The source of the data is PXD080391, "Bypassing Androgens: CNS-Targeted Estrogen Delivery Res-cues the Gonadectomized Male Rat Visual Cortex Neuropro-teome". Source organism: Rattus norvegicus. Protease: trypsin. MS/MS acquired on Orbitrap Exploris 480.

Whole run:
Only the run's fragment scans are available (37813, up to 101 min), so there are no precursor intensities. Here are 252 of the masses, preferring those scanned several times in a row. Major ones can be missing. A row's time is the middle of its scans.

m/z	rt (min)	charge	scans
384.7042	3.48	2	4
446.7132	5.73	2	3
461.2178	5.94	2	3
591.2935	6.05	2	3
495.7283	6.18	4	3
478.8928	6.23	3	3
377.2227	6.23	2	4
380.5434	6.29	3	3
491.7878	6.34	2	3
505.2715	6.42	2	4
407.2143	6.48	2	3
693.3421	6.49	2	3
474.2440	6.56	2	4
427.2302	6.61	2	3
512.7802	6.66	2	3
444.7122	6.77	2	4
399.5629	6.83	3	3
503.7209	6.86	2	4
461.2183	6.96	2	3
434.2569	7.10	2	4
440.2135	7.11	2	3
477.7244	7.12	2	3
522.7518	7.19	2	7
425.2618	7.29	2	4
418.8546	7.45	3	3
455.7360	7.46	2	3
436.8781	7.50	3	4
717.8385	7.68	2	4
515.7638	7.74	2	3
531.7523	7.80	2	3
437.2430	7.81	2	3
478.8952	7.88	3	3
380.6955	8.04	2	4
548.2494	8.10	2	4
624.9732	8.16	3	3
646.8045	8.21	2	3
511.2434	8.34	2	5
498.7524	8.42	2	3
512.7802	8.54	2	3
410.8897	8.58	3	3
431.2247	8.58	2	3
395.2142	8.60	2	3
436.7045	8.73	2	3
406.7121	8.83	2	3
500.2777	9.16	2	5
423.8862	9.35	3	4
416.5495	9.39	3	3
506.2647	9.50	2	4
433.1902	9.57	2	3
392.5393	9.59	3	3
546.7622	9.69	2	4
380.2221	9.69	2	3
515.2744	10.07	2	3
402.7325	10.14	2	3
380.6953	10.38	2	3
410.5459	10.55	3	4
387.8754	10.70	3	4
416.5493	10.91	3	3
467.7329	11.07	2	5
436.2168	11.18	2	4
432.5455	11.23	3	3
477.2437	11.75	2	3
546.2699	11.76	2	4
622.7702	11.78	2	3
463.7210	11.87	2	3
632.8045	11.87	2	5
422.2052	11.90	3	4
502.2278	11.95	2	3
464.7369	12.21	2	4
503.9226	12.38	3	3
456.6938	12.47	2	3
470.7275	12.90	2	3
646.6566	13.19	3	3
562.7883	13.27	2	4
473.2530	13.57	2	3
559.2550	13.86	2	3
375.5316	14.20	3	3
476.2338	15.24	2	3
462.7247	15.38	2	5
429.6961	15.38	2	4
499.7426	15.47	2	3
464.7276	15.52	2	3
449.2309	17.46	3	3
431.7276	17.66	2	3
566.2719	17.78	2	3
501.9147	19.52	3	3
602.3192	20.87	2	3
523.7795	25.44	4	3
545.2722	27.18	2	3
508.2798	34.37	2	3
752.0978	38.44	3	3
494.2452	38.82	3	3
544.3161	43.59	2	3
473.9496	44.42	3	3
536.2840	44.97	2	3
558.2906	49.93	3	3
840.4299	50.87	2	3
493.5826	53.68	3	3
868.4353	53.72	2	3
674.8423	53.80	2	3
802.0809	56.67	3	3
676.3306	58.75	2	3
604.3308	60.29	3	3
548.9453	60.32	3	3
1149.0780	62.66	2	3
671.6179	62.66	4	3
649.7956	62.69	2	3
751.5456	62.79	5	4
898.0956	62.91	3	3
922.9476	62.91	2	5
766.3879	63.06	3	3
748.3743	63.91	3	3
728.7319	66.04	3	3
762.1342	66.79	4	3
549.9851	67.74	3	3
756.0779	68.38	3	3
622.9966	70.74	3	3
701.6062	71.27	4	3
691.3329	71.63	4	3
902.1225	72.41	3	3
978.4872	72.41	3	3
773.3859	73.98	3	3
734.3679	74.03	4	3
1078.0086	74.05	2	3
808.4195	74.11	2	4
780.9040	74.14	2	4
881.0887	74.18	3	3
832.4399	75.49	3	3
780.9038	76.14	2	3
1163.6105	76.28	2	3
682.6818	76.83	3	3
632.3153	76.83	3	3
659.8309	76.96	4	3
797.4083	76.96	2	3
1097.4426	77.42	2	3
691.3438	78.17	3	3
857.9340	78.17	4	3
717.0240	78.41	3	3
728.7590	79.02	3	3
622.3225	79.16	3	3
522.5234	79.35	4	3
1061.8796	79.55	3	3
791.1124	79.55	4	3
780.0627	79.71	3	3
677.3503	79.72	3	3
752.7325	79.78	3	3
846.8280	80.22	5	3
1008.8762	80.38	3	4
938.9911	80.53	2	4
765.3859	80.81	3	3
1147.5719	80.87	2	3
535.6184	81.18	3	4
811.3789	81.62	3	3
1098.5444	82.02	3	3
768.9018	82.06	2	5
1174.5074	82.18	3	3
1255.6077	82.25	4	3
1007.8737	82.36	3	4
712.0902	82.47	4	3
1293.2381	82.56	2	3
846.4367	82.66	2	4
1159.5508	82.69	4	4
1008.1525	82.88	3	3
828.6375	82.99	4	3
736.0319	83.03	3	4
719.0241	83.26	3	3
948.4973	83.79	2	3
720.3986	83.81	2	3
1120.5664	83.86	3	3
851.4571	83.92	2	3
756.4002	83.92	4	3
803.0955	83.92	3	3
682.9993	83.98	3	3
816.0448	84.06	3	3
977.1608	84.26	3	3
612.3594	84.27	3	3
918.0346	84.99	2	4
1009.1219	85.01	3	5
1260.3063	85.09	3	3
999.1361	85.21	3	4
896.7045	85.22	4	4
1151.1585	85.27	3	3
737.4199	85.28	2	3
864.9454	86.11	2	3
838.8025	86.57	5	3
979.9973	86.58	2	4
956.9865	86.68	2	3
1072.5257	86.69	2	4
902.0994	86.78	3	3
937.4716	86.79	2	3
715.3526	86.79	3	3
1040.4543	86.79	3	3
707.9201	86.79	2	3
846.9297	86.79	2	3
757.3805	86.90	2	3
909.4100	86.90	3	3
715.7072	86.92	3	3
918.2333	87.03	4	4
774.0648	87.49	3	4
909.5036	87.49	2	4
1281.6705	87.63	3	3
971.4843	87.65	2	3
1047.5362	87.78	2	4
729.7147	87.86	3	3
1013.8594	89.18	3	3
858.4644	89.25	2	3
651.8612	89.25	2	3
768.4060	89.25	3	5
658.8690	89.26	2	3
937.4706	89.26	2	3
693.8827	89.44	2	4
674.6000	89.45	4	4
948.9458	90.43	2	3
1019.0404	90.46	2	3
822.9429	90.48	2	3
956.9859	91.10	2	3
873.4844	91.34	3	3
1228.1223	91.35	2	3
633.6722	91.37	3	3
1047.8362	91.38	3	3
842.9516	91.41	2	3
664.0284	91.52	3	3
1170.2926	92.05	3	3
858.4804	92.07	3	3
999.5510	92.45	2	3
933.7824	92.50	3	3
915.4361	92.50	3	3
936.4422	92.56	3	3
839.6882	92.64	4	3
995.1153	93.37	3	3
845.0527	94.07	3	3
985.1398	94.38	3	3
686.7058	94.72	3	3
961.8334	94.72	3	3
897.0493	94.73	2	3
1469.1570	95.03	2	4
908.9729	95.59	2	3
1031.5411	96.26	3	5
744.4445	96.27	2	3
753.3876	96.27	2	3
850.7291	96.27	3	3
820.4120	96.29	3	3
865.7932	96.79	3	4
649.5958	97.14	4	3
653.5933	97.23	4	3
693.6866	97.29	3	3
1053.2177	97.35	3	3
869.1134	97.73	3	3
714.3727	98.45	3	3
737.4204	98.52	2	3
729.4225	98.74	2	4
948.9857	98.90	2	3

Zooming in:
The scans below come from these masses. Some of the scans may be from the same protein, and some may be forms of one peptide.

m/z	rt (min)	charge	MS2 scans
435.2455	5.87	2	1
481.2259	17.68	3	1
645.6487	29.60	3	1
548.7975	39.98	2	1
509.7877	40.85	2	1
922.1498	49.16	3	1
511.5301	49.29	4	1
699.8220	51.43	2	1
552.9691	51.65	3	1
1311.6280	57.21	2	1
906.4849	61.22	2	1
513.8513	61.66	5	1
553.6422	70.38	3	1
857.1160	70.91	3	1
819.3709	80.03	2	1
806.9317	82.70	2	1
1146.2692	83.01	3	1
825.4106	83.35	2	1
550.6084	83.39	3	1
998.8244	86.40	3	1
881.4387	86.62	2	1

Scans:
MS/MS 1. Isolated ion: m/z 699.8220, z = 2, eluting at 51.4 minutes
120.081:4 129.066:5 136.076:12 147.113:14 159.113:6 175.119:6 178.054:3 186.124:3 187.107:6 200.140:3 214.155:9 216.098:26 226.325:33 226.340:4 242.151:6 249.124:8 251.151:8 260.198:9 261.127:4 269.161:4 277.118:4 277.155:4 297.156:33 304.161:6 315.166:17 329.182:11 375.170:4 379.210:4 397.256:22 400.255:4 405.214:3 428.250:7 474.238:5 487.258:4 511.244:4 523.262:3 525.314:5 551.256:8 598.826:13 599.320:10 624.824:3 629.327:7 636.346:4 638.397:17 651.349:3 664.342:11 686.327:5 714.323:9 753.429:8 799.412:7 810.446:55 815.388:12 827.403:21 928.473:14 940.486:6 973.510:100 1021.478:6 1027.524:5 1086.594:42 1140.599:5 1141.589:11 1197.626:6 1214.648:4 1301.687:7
Proposed peptide: unidentified

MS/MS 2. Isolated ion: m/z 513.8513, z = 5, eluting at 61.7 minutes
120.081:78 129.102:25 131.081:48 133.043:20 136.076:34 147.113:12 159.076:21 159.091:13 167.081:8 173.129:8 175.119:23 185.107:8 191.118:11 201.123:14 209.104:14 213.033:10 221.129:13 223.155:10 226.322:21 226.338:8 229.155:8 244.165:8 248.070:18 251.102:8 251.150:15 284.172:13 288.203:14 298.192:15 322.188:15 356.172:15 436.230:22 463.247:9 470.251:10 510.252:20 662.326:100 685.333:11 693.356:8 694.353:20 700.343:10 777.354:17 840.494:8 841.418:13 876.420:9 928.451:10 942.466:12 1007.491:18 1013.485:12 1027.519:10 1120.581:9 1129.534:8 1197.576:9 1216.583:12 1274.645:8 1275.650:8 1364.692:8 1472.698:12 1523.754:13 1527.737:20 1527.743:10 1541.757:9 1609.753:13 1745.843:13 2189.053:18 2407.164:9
Proposed peptide: GTFAHLSELHCDKLHVDPENFR
Confidence in the match: confident, 99%
Other contenders: -
From: Hemoglobin subunit beta-1 (Hbb, P02091) (or a close relative)
Annotated peaks: 120.081 = immonium F, 131.081 = a2, 159.076 = b2, 173.129 = int(LS-CO), 175.119 = y1, 201.123 = int(LS), 209.104 = int(AH), 223.155 = int(HL-CO), 251.150 = int(HL), 322.188 = y2, 356.172 = int(FAH), 436.230 = y3, 510.252 = parent-H2O^5, 662.326 = y5, 777.354 = y6, 876.420 = y7, 1013.485 = y8, 1472.698 = y12, 1609.753 = y13, 2189.053 = y18, 2407.164 = y20

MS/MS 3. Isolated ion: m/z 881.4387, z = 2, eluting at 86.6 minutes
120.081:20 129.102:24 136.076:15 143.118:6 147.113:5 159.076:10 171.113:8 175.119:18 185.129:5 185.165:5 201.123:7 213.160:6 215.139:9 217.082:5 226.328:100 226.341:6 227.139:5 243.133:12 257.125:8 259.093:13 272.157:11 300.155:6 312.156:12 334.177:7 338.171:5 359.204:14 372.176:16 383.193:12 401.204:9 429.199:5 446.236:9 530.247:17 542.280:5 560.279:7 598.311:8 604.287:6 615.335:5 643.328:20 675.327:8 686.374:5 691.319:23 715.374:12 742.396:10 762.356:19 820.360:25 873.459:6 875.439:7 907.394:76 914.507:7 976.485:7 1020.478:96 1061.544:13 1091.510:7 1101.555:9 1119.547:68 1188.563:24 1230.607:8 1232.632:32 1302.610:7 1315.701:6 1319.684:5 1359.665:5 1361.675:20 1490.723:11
Proposed peptide: TGLEELVLSEMNSPSR
Confidence in the match: confident, 99%
Other contenders: -
From: GRIP1-associated protein 1 (Gripap1, Q9JHZ4)
Annotated peaks: 143.118 = int(GL-CO), 159.076 = b2, 171.113 = int(GL), 175.119 = y1, 185.165 = int(LV-CO), 201.123 = int(LS), 213.160 = int(LV), 215.139 = int(LE-CO), 217.082 = int(SE), 243.133 = int(LE), 259.093 = int(EE), 272.157 = b3, 300.155 = int(GLE), 359.204 = y3, 372.176 = int(LEE), 383.193 = b4-H2O, 401.204 = b4, 429.199 = int(GLEE), 446.236 = y4, 530.247 = b5, 560.279 = y5, 615.335 = a6, 643.328 = b6, 691.319 = y6, 742.396 = b7, 820.360 = y7, 907.394 = y8, 1020.478 = y9, 1119.547 = y10, 1232.632 = y11, 1361.675 = y12, 1490.723 = y13

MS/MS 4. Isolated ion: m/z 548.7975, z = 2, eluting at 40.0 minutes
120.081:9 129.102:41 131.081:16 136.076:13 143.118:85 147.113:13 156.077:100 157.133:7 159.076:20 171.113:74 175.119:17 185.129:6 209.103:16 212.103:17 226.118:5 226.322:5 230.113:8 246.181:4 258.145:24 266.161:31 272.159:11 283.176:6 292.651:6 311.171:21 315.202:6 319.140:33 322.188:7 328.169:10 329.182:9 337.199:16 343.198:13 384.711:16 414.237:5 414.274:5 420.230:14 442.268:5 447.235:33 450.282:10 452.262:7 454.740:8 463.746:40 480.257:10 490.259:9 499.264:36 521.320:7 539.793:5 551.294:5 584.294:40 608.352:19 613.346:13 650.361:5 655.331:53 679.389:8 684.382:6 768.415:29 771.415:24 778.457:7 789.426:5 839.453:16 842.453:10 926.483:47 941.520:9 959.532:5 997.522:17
Proposed peptide: VASALAHKYH
Confidence in the match: confident, 99%
Other contenders: -
From: Hemoglobin subunit beta-1 (Hbb, P02091) (or a close relative)
Annotated peaks: 131.081 = int(AS-CO), 136.076 = immonium Y, 143.118 = a2, 156.077 = y1, 157.133 = int(AL-CO), 159.076 = int(AS), 171.113 = b2, 185.129 = int(AL), 209.103 = int(AH), 212.103 = int(ASA-H2O), 230.113 = int(ASA), 258.145 = b3, 266.161 = int(HK), 272.159 = int(SAL), 311.171 = b4-H2O, 319.140 = y2, 322.188 = int(LAH), 328.169 = y5++, 329.182 = b4, 337.199 = int(AHK), 343.198 = int(ASAL), 384.711 = y6++, 414.274 = a5, 420.230 = y7++, 442.268 = b5, 447.235 = y3, 450.282 = int(LAHK), 454.740 = y8-H2O++, 463.746 = y8++, 490.259 = y9-H2O++, 499.264 = y9++, 539.793 = parent-H2O++, 584.294 = y4, 650.361 = b7, 655.331 = y5, 768.415 = y6, 778.457 = b8, 839.453 = y7, 926.483 = y8, 941.520 = b9, 997.522 = y9

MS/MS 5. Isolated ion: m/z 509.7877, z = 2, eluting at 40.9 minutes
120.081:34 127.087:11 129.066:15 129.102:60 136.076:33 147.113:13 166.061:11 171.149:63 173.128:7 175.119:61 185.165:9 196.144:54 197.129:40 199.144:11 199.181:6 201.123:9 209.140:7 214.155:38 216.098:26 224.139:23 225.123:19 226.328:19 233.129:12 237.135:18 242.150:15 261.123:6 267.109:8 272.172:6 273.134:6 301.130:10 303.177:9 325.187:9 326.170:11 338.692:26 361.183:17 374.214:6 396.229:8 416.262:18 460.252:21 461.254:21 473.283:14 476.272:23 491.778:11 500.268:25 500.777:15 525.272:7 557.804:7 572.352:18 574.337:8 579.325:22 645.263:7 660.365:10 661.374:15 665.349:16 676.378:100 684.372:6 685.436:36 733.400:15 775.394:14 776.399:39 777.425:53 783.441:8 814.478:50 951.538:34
Proposed peptide: QLTPYIQR
Confidence in the match: confident, 99%
Other contenders: -
From: Apolipoprotein A-IV (Apoa4, P02651)
Annotated peaks: 136.076 = immonium Y, 175.119 = y1, 214.155 = a2, 224.139 = b2-H2O, 225.123 = b2-NH3, 242.150 = b2, 303.177 = y2, 325.187 = b3-H2O, 326.170 = b3-NH3, 338.692 = y5++, 416.262 = y3, 579.325 = y4, 676.378 = y5, 777.425 = y6
Another precursor seems to contribute: VVSQYHELVVQAR/3 at m/z 509.95, with 199.144 = b2, 374.214 = y3, 473.283 = y4, 572.352 = y5, 685.436 = y6, 814.478 = y7, 951.538 = y8

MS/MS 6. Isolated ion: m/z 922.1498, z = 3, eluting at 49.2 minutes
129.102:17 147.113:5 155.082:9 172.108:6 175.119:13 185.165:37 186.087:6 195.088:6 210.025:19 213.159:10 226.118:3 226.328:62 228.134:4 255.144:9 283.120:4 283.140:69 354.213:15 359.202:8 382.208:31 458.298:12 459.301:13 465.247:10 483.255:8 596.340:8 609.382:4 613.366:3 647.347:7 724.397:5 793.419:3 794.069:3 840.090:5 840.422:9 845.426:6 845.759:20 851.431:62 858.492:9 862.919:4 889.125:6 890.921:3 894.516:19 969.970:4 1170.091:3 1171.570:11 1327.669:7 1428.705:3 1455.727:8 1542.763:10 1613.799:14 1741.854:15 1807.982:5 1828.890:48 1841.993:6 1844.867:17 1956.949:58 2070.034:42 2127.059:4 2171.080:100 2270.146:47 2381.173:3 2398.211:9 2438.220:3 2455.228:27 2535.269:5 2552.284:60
Proposed peptide: VLPGQVTLQSQASQRPSNPEAATTQR
Confidence in the match: confident, 99%
Other contenders: -
From: BTB/POZ domain-containing protein 8 (Btbd8, D4A0X3)
Annotated peaks: 155.082 = int(PG), 175.119 = y1, 185.165 = a2, 186.087 = int(GQ), 213.159 = b2, 228.134 = int(QV), 283.140 = int(PGQ), 382.208 = int(PGQV), 483.255 = int(PGQVT), 596.340 = int(PGQVTL), 647.347 = y6, 851.431 = y24+++, 862.919 = y16-NH3++, 889.125 = y25+++, 969.970 = y18-H2O++, 1171.570 = y11, 1327.669 = y12, 1455.727 = y13, 1542.763 = y14, 1613.799 = y15, 1741.854 = y16, 1828.890 = y17, 1956.949 = y18, 2070.034 = y19, 2171.080 = y20, 2270.146 = y21, 2381.173 = y22-NH3, 2398.211 = y22, 2438.220 = y23-NH3, 2455.228 = y23, 2535.269 = y24-NH3, 2552.284 = y24

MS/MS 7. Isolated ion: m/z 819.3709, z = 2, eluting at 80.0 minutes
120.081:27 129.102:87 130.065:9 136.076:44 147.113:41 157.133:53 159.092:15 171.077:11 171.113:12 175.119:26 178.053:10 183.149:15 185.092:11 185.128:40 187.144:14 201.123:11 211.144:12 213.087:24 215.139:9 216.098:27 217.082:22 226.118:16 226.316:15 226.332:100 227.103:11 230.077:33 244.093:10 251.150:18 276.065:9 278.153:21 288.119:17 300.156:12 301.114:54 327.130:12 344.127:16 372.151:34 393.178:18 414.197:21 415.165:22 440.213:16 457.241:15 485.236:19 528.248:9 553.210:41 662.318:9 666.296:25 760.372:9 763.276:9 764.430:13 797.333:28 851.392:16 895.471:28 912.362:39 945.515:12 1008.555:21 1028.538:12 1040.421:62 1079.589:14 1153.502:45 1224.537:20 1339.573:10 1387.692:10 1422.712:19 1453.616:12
Proposed peptide: IANDAIQDMLC[Carbamidomethyl]DMK
Confidence in the match: confident, 99%
Other contenders: -
From: Afamin (Afm, P36953)
Annotated peaks: 129.102 = y1-H2O, 147.113 = y1, 157.133 = a2, 185.128 = b2, 278.153 = y2, 300.156 = int(DAI), 301.114 = int(AND), 372.151 = int(ANDA), 393.178 = y3, 414.197 = b4, 457.241 = a5, 485.236 = b5, 553.210 = y4, 666.296 = y5, 797.333 = y6, 912.362 = y7, 1040.421 = y8, 1153.502 = y9, 1224.537 = y10, 1339.573 = y11, 1453.616 = y12

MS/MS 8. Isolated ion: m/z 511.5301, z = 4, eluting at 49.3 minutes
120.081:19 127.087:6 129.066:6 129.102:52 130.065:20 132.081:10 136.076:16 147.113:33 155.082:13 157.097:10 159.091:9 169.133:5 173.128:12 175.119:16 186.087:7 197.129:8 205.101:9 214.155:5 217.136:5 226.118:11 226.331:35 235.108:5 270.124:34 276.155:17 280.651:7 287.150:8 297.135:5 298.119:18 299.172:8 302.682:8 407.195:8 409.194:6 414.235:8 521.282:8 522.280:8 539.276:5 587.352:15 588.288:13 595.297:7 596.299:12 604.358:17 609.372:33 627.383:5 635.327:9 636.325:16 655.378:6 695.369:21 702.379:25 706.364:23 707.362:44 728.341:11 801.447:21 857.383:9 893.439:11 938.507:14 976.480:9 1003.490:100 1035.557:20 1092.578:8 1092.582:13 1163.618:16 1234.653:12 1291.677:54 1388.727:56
Proposed peptide: QLKEGVPGAAGPHVDGELLR
Confidence in the match: confident, 99%
Other contenders: -
From: GRIP1-associated protein 1 (Gripap1, Q9JHZ4)
Annotated peaks: 175.119 = y1, 214.155 = a2, 226.118 = int(PGA), 414.235 = int(KEGV), 587.352 = y5, 627.383 = a6, 655.378 = b6, 702.379 = y6, 801.447 = y7, 938.507 = y8, 1035.557 = y9, 1092.578 = y10, 1163.618 = y11, 1234.653 = y12, 1291.677 = y13, 1388.727 = y14

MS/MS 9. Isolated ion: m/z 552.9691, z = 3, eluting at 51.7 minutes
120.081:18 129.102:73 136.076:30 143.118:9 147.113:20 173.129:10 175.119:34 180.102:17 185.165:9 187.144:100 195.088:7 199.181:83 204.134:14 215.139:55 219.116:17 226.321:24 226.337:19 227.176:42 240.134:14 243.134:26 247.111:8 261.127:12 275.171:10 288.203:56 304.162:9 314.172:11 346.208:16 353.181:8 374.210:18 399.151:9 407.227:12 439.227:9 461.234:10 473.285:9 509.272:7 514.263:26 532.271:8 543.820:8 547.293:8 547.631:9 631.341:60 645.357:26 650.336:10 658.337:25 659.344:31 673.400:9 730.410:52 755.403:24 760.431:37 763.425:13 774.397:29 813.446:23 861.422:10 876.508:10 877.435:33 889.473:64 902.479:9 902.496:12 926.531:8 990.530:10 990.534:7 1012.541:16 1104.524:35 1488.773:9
Proposed peptide: VREEIQKELEDLR
Confidence in the match: confident, 99%
Other contenders: -
From: Apolipoprotein A-IV (Apoa4, P02651)
Annotated peaks: 120.081 = b2-NH3++, 175.119 = y1, 288.203 = y2, 514.263 = b4, 532.271 = y4, 547.293 = parent-NH3+++, 547.631 = parent-NH3+++ isotope, 645.357 = y5, 755.403 = b6, 774.397 = y6, 902.496 = y7, 1012.541 = b8
Another precursor seems to contribute: TLESSIQGLR/2 at m/z 552.31, with 215.139 = b2, 473.285 = y4, 673.400 = y6, 760.431 = y7, 889.473 = y8

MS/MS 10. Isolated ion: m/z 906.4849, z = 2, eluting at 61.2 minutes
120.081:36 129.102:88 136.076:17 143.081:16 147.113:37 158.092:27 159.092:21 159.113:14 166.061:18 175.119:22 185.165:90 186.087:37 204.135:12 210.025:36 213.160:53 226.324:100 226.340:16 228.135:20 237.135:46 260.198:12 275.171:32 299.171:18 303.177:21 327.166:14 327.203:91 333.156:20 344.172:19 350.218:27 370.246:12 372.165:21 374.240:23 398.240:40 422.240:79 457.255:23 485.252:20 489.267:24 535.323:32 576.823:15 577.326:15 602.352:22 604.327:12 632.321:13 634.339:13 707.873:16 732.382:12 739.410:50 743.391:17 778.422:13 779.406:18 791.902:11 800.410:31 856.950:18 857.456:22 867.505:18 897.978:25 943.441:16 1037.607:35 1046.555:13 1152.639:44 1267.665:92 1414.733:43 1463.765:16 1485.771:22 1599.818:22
Proposed peptide: VINAFDDGLKHLDNLK
Confidence in the match: confident, 99%
Other contenders: -
From: Hemoglobin subunit beta-1 (Hbb, P02091) (or a close relative)
Annotated peaks: 120.081 = immonium F, 129.102 = y1-H2O, 147.113 = y1, 158.092 = int(NA-CO), 185.165 = a2, 186.087 = int(NA), 213.160 = b2, 228.135 = int(IN), 260.198 = y2, 299.171 = int(INA), 327.203 = b3, 333.156 = int(NAF), 370.246 = a4, 374.240 = y3, 398.240 = b4, 489.267 = y4, 576.823 = y10++, 577.326 = y10++ isotope, 602.352 = y5, 634.339 = y11++, 707.873 = y12++, 739.410 = y6, 743.391 = y13++, 791.902 = y14-NH3++, 800.410 = y14++, 856.950 = y15++, 857.456 = y15++ isotope, 867.505 = y7, 897.978 = parent-NH3++, 1037.607 = y9, 1152.639 = y10, 1267.665 = y11, 1414.733 = y12, 1485.771 = y13, 1599.818 = y14

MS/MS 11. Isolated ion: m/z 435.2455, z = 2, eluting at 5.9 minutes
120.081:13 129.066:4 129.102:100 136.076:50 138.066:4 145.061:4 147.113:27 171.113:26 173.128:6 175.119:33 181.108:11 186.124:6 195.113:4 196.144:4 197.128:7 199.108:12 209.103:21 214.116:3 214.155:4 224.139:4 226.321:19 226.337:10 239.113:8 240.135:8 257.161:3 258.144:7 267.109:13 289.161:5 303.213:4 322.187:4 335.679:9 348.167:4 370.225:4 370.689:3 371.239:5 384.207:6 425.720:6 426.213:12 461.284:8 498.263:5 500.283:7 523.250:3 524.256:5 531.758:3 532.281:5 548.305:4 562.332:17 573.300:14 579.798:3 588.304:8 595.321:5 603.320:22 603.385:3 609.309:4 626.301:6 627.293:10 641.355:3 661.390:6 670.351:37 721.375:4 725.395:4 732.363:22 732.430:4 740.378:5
Proposed peptide: HALSSVQK
Confidence in the match: probable, 90%
Other contenders: -
From: PDZ domain containing 7 (Pdzd7, D4AAZ9)
Annotated peaks: 129.102 = y1-H2O, 147.113 = y1, 181.108 = a2, 209.103 = b2, 257.161 = y2-H2O, 258.144 = y2-NH3, 289.161 = b6-H2O++, 322.187 = b3, 548.305 = y5, 595.321 = b6, 661.390 = y6, 732.430 = y7

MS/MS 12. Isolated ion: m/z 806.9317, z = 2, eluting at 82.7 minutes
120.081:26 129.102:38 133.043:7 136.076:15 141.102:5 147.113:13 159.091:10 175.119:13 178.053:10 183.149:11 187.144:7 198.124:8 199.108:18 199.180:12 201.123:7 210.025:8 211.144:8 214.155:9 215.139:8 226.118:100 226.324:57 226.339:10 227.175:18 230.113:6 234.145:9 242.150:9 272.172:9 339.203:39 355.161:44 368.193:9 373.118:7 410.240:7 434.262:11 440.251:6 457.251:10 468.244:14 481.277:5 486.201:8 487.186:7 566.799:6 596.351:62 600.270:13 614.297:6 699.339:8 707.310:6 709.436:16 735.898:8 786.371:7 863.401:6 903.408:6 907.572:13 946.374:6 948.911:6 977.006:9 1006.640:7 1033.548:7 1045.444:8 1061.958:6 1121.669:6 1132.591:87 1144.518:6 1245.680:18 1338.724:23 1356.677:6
Proposed peptide: AAPQLPMEELVSLSK
Confidence in the match: probable, 90%
Other contenders: -
From: Afamin (Afm, P36953)
Annotated peaks: 129.102 = y1-H2O, 147.113 = y1, 234.145 = y2, 368.193 = b4, 434.262 = y4, 481.277 = b5, 566.799 = y10++, 735.898 = y13++, 1132.591 = y10, 1245.680 = y11

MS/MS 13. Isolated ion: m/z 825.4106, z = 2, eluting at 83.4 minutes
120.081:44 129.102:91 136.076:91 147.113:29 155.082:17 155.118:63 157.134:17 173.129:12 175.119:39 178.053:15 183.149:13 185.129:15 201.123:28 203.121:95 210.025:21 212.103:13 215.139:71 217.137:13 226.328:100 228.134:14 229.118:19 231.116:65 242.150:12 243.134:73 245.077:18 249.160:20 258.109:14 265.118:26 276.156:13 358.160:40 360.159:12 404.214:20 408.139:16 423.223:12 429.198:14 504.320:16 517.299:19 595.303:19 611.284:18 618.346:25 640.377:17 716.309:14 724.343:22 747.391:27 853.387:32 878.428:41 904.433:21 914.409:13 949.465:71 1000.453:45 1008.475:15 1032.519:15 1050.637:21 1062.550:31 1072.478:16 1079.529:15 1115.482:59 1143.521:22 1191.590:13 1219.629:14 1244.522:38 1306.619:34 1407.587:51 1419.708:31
Proposed peptide: VMLDELAMETLQEK
Confidence in the match: confident, 99%
Other contenders: -
From: GRIP1-associated protein 1 (Gripap1, Q9JHZ4)
Annotated peaks: 129.102 = y1-H2O, 147.113 = y1, 203.121 = a2, 231.116 = b2, 276.156 = y2, 358.160 = int(LDE), 360.159 = int(MLD), 404.214 = y3, 429.198 = int(DELA), 517.299 = y4, 618.346 = y5, 747.391 = y6, 878.428 = y7, 949.465 = y8, 1062.550 = y9, 1191.590 = y10, 1306.619 = y11, 1419.708 = y12
Another precursor seems to contribute: IEYEDFEEC[Carbamidomethyl]FLR/2 at m/z 825.36, with 175.119 = y1, 243.134 = b2, 595.303 = y4, 724.343 = y5, 853.387 = y6, 1000.453 = y7, 1115.482 = y8, 1244.522 = y9, 1407.587 = y10

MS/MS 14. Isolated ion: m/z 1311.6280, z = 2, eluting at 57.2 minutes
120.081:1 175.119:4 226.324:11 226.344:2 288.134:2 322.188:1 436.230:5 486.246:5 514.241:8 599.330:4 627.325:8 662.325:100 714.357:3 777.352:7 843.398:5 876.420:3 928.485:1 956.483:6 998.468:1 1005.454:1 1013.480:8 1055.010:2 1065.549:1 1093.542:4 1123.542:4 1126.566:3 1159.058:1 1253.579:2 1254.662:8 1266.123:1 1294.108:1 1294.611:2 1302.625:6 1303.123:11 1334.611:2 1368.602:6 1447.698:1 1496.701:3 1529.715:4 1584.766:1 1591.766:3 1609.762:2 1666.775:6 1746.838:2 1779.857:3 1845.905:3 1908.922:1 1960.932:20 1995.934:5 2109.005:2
Relative to scan 2, the neutral mass is about 57.02 Da heavier. Shared peaks include that scan's y1, y2, y3, y5, y6, y7 and y8. Moved by the same mass: that scan's y12 to 1529.715, y13 to 1666.775.
Proposed peptide: GTFAHLSELHC[Carbamidomethyl]DKLHVDPENFR
Confidence in the match: confident, 99%
Other contenders: -
From: Hemoglobin subunit beta-1 (Hbb, P02091) (or a close relative)
Annotated peaks: 120.081 = immonium F, 175.119 = y1, 288.134 = b3-H2O, 322.188 = y2, 436.230 = y3, 486.246 = a5, 514.241 = b5, 599.330 = a6, 627.325 = b6, 662.325 = y5, 714.357 = b7, 777.352 = y6, 843.398 = b8, 876.420 = y7, 928.485 = a9, 956.483 = b9, 998.468 = y16++, 1013.480 = y8, 1055.010 = y17++, 1065.549 = a10, 1093.542 = b10, 1123.542 = y18++, 1126.566 = y9, 1159.058 = y19++, 1253.579 = b11, 1254.662 = y10, 1302.625 = parent-H2O++, 1303.123 = parent-NH3++, 1368.602 = b12, 1496.701 = b13, 1529.715 = y12, 1591.766 = b14-H2O, 1666.775 = y13, 1746.838 = b15, 1779.857 = y14, 1845.905 = b16, 1960.932 = b17, 1995.934 = y16, 2109.005 = y17

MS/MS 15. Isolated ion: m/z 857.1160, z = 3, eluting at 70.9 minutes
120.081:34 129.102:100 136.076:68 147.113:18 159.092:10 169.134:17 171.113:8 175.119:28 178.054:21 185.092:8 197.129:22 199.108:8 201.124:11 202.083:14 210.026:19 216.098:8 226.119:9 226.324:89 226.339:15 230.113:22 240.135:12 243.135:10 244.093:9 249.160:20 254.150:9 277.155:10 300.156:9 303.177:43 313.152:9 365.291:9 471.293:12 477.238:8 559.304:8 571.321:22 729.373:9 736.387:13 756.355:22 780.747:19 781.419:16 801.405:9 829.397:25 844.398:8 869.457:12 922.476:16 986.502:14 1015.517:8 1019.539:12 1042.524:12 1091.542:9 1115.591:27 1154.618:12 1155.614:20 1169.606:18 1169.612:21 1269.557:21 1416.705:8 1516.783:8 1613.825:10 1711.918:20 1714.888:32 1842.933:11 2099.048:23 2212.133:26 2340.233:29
Proposed peptide: TQKLQQELEAANQSLAELRDQR
Confidence in the match: probable, 90%
Other contenders: -
From: GRIP1-associated protein 1 (Gripap1, Q9JHZ4)
Annotated peaks: 175.119 = y1, 230.113 = b2, 303.177 = y2, 471.293 = b4, 736.387 = y13++, 780.747 = y20+++, 869.457 = y7-H2O, 1169.612 = b10, 1842.933 = y16, 2099.048 = y18, 2212.133 = y19, 2340.233 = y20

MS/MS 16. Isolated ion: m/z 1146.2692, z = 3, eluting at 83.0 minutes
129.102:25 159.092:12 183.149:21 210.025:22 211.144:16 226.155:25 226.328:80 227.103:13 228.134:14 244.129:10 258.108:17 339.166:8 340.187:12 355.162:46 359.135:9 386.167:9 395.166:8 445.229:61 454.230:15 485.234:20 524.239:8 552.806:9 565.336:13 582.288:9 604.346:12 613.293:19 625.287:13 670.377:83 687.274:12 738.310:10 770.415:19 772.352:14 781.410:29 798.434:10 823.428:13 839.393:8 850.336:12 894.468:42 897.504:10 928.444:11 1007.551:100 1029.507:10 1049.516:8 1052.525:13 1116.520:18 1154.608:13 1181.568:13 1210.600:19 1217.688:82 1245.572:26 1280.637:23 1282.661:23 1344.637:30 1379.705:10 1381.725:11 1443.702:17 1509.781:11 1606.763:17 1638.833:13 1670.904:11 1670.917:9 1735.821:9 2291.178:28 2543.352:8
Proposed peptide: KGSPDQPLALPLPEQVQEQVQEQVQPKPLES
Confidence in the match: confident, 99%
Other contenders: -
From: Apolipoprotein A-IV (Apoa4, P02651)
Annotated peaks: 183.149 = int(PL-CO), 211.144 = int(PL), 226.155 = int(PK), 227.103 = int(PE), 228.134 = int(QV), 258.108 = int(EQ), 340.187 = int(LPE), 355.162 = int(PEQ), 386.167 = int(QEQ), 445.229 = y4, 454.230 = int(DQPL), 485.234 = b5, 552.806 = b11++, 565.336 = int(PKPLE), 582.288 = int(PEQVQ), 613.293 = b6, 670.377 = y6, 781.410 = y7-NH3, 798.434 = y7, 823.428 = b8, 894.468 = b9, 897.504 = y8, 1007.551 = b10, 1154.608 = y10, 1217.688 = b12, 1282.661 = y11, 1381.725 = y12, 1509.781 = y13, 1638.833 = y14, 1670.917 = b16, 2543.352 = y22

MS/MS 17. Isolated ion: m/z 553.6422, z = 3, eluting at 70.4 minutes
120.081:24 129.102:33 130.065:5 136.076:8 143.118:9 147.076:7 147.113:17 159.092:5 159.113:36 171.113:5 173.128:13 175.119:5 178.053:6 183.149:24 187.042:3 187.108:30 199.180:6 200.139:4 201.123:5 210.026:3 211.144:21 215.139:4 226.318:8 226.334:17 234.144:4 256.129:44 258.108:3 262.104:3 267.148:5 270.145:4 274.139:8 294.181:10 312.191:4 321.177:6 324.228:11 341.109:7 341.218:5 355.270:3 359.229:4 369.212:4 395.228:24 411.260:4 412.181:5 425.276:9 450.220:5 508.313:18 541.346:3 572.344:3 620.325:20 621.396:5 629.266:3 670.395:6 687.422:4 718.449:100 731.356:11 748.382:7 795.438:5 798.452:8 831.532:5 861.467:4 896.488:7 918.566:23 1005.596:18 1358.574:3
Proposed peptide: KLLWEQLQGLESSK
Confidence in the match: probable, 90%
Other contenders: -
From: GRIP1-associated protein 1 (Gripap1, Q9JHZ4)
Annotated peaks: 129.102 = y1-H2O, 147.113 = y1, 159.092 = immonium W, 234.144 = y2, 321.177 = y3, 355.270 = b3, 450.220 = y4, 541.346 = b4, 620.325 = y6, 670.395 = b5, 731.356 = y7-NH3, 748.382 = y7, 798.452 = b6, 861.467 = y8
Another precursor seems to contribute: VSSLPIITFK/2 at m/z 552.84, with 187.108 = b2, 274.139 = b3, 294.181 = y2, 395.228 = y3, 508.313 = y4, 621.396 = y5, 718.449 = y6, 831.532 = y7, 918.566 = y8, 1005.596 = y9

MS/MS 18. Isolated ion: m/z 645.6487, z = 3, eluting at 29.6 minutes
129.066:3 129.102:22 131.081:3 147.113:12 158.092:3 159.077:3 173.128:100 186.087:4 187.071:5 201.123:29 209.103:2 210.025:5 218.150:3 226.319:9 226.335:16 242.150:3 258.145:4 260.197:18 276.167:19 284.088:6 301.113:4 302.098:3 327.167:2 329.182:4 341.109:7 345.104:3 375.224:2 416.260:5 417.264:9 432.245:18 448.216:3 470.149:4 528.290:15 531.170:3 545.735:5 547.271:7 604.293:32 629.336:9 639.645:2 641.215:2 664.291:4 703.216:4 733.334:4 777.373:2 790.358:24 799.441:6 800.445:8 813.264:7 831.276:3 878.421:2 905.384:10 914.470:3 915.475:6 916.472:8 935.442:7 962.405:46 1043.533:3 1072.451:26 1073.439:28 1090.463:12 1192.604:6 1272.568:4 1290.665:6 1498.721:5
Proposed peptide: EVAHGLQQHGTLTDGDTR
Confidence in the match: probable, 90%
Other contenders: -
From: BTB/POZ domain-containing protein 8 (Btbd8, D4A0X3)
Annotated peaks: 158.092 = y1-NH3, 201.123 = a2, 276.167 = y2, 448.216 = y4, 639.645 = parent-H2O+++, 664.291 = y6, 777.373 = y7, 878.421 = y8, 935.442 = y9, 1498.721 = y14
Another precursor seems to contribute: SIQGDGEGDGDLK/2 at m/z 645.79, with 147.113 = y1, 260.197 = y2, 329.182 = b3, 375.224 = y3, 432.245 = y4, 547.271 = y5, 604.293 = y6, 733.334 = y7, 790.358 = y8, 905.384 = y9, 962.405 = y10, 1090.463 = y11

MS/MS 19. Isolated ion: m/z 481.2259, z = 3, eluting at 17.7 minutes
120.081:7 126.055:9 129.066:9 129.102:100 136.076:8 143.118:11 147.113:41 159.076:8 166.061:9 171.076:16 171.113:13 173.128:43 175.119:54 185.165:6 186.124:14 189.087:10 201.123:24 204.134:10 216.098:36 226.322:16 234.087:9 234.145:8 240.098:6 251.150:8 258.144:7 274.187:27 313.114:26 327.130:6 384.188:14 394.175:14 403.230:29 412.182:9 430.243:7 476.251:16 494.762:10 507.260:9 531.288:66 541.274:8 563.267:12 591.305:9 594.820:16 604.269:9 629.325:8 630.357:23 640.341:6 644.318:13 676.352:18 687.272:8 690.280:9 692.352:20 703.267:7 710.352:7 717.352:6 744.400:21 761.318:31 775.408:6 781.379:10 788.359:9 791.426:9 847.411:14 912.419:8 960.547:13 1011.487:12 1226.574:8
Proposed peptide: SQSQVMHHIC[Carbamidomethyl]SK
Confidence in the match: confident, 99%
Other contenders: -
From: Afamin (Afm, P36953)
Annotated peaks: 129.102 = y1-H2O, 147.113 = y1, 216.098 = b2, 234.145 = y2, 394.175 = y3, 507.260 = y4, 644.318 = y5, 781.379 = y6, 912.419 = y7, 1011.487 = y8, 1226.574 = y10
Another precursor seems to contribute: ESNVQEVR/2 at m/z 480.74, with 175.119 = y1, 274.187 = y2, 403.230 = y3, 531.288 = y4, 630.357 = y5, 744.400 = y6

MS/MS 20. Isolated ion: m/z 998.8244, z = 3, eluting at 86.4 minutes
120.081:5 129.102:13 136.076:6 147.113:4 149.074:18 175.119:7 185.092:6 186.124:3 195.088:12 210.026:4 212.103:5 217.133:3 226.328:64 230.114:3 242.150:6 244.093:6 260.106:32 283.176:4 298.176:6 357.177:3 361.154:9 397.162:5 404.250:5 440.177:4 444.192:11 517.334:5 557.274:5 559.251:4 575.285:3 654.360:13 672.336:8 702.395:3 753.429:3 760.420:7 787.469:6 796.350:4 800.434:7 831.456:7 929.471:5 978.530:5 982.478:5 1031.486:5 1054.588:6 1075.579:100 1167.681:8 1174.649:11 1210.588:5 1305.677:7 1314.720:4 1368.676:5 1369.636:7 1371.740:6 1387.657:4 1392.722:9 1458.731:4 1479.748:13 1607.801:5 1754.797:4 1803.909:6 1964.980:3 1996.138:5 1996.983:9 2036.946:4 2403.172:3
Proposed peptide: MQTTIQDNVENLQSSMVPFANELKEK
Confidence in the match: confident, 99%
Other contenders: -
From: Apolipoprotein A-IV (Apoa4, P02651)
Annotated peaks: 120.081 = immonium F, 129.102 = y1-H2O, 147.113 = y1, 212.103 = int(QT-H2O), 230.114 = int(QT), 242.150 = int(IQ), 244.093 = int(QD), 260.106 = b2, 357.177 = int(IQD), 361.154 = b3, 404.250 = y3, 444.192 = b4-H2O, 517.334 = y4, 557.274 = b5-H2O, 559.251 = int(PFANE), 575.285 = b5, 672.336 = int(PFANEL), 760.420 = y6, 831.456 = y7, 978.530 = y8, 1031.486 = b9, 1075.579 = y9, 1174.649 = y10, 1210.588 = y21++, 1305.677 = y11, 1369.636 = b12-H2O, 1387.657 = b12, 1392.722 = y12, 1479.748 = y13, 1607.801 = y14, 2403.172 = y21-NH3

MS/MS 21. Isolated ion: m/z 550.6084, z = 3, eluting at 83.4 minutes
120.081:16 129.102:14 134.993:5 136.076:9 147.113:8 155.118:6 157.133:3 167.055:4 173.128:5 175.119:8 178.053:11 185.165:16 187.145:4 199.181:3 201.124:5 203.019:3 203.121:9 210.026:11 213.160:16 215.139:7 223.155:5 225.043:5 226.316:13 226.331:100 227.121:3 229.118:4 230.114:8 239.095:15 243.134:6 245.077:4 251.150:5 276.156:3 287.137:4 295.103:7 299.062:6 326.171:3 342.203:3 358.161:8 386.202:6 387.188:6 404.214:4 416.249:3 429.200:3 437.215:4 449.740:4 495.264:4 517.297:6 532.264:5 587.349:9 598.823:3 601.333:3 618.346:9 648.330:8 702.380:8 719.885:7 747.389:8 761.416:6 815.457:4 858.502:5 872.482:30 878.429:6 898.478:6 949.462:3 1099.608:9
The same neutral mass as scan 13, in a different charge state and at about the same time. Shared peaks include that scan's y1, y2, y3, y4, y5, y6, y7 and y8.
Proposed peptide: VMLDELAMETLQEK
Confidence in the match: probable, 85%
Other contenders: none of these [unlikely, 15%]
From: GRIP1-associated protein 1 (Gripap1, Q9JHZ4)
Annotated peaks: 129.102 = y1-H2O, 147.113 = y1, 203.121 = a2, 276.156 = y2, 386.202 = y3-H2O, 387.188 = y3-NH3, 404.214 = y3, 517.297 = y4, 618.346 = y5, 747.389 = y6, 878.429 = y7, 949.462 = y8

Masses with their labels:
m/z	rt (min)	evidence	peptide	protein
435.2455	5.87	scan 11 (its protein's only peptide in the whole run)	HALSSVQK	Pdzd7 (rests on one peptide)
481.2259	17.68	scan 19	SQSQVMHHIC[Carbamidomethyl]SK	Afm
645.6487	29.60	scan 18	EVAHGLQQHGTLTDGDTR	Btbd8
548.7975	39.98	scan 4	VASALAHKYH	Hbb (or a close relative)
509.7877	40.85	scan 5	QLTPYIQR	Apoa4
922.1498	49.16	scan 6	VLPGQVTLQSQASQRPSNPEAATTQR	Btbd8
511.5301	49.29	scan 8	QLKEGVPGAAGPHVDGELLR	Gripap1
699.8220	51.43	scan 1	unassigned	-
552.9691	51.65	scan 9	VREEIQKELEDLR	Apoa4
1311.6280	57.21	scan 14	GTFAHLSELHC[Carbamidomethyl]DKLHVDPENFR	Hbb (or a close relative)
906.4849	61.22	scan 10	VINAFDDGLKHLDNLK	Hbb (or a close relative)
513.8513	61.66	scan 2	GTFAHLSELHCDKLHVDPENFR	Hbb (or a close relative)
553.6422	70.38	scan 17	KLLWEQLQGLESSK	Gripap1
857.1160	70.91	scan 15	TQKLQQELEAANQSLAELRDQR	Gripap1
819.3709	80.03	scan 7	IANDAIQDMLC[Carbamidomethyl]DMK	Afm
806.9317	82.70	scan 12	AAPQLPMEELVSLSK	Afm
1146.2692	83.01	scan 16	KGSPDQPLALPLPEQVQEQVQEQVQPKPLES	Apoa4
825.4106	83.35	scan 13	VMLDELAMETLQEK	Gripap1
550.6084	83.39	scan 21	VMLDELAMETLQEK	Gripap1
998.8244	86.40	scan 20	MQTTIQDNVENLQSSMVPFANELKEK	Apoa4
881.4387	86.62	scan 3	TGLEELVLSEMNSPSR	Gripap1

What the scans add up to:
- Scans 2, 4, 10 and 14: 3 peptides of Hemoglobin subunit beta-1 (Hbb, P02091). These scans cover residues 68-105 and 138-147 of its 147 residues. Each could also come from a close relative.
- Scans 3, 8, 13, 15, 17 and 21: 5 peptides of GRIP1-associated protein 1 (Gripap1, Q9JHZ4). These scans cover residues 116-135, 200-213, 274-295, 427-440 and 639-654 of its 837 residues.
- Scans 5, 9, 16 and 20: 4 peptides of Apolipoprotein A-IV (Apoa4, P02651). These scans cover residues 98-110, 156-189 and 361-391 of its 391 residues.
- Scans 6 and 18: 2 peptides of BTB/POZ domain-containing protein 8 (Btbd8, D4A0X3). These scans cover residues 923-948 and 1517-1534 of its 1749 residues.
- Scans 7, 12 and 19: 3 peptides of Afamin (Afm, P36953). These scans cover residues 89-102, 280-291 and 438-452 of its 608 residues.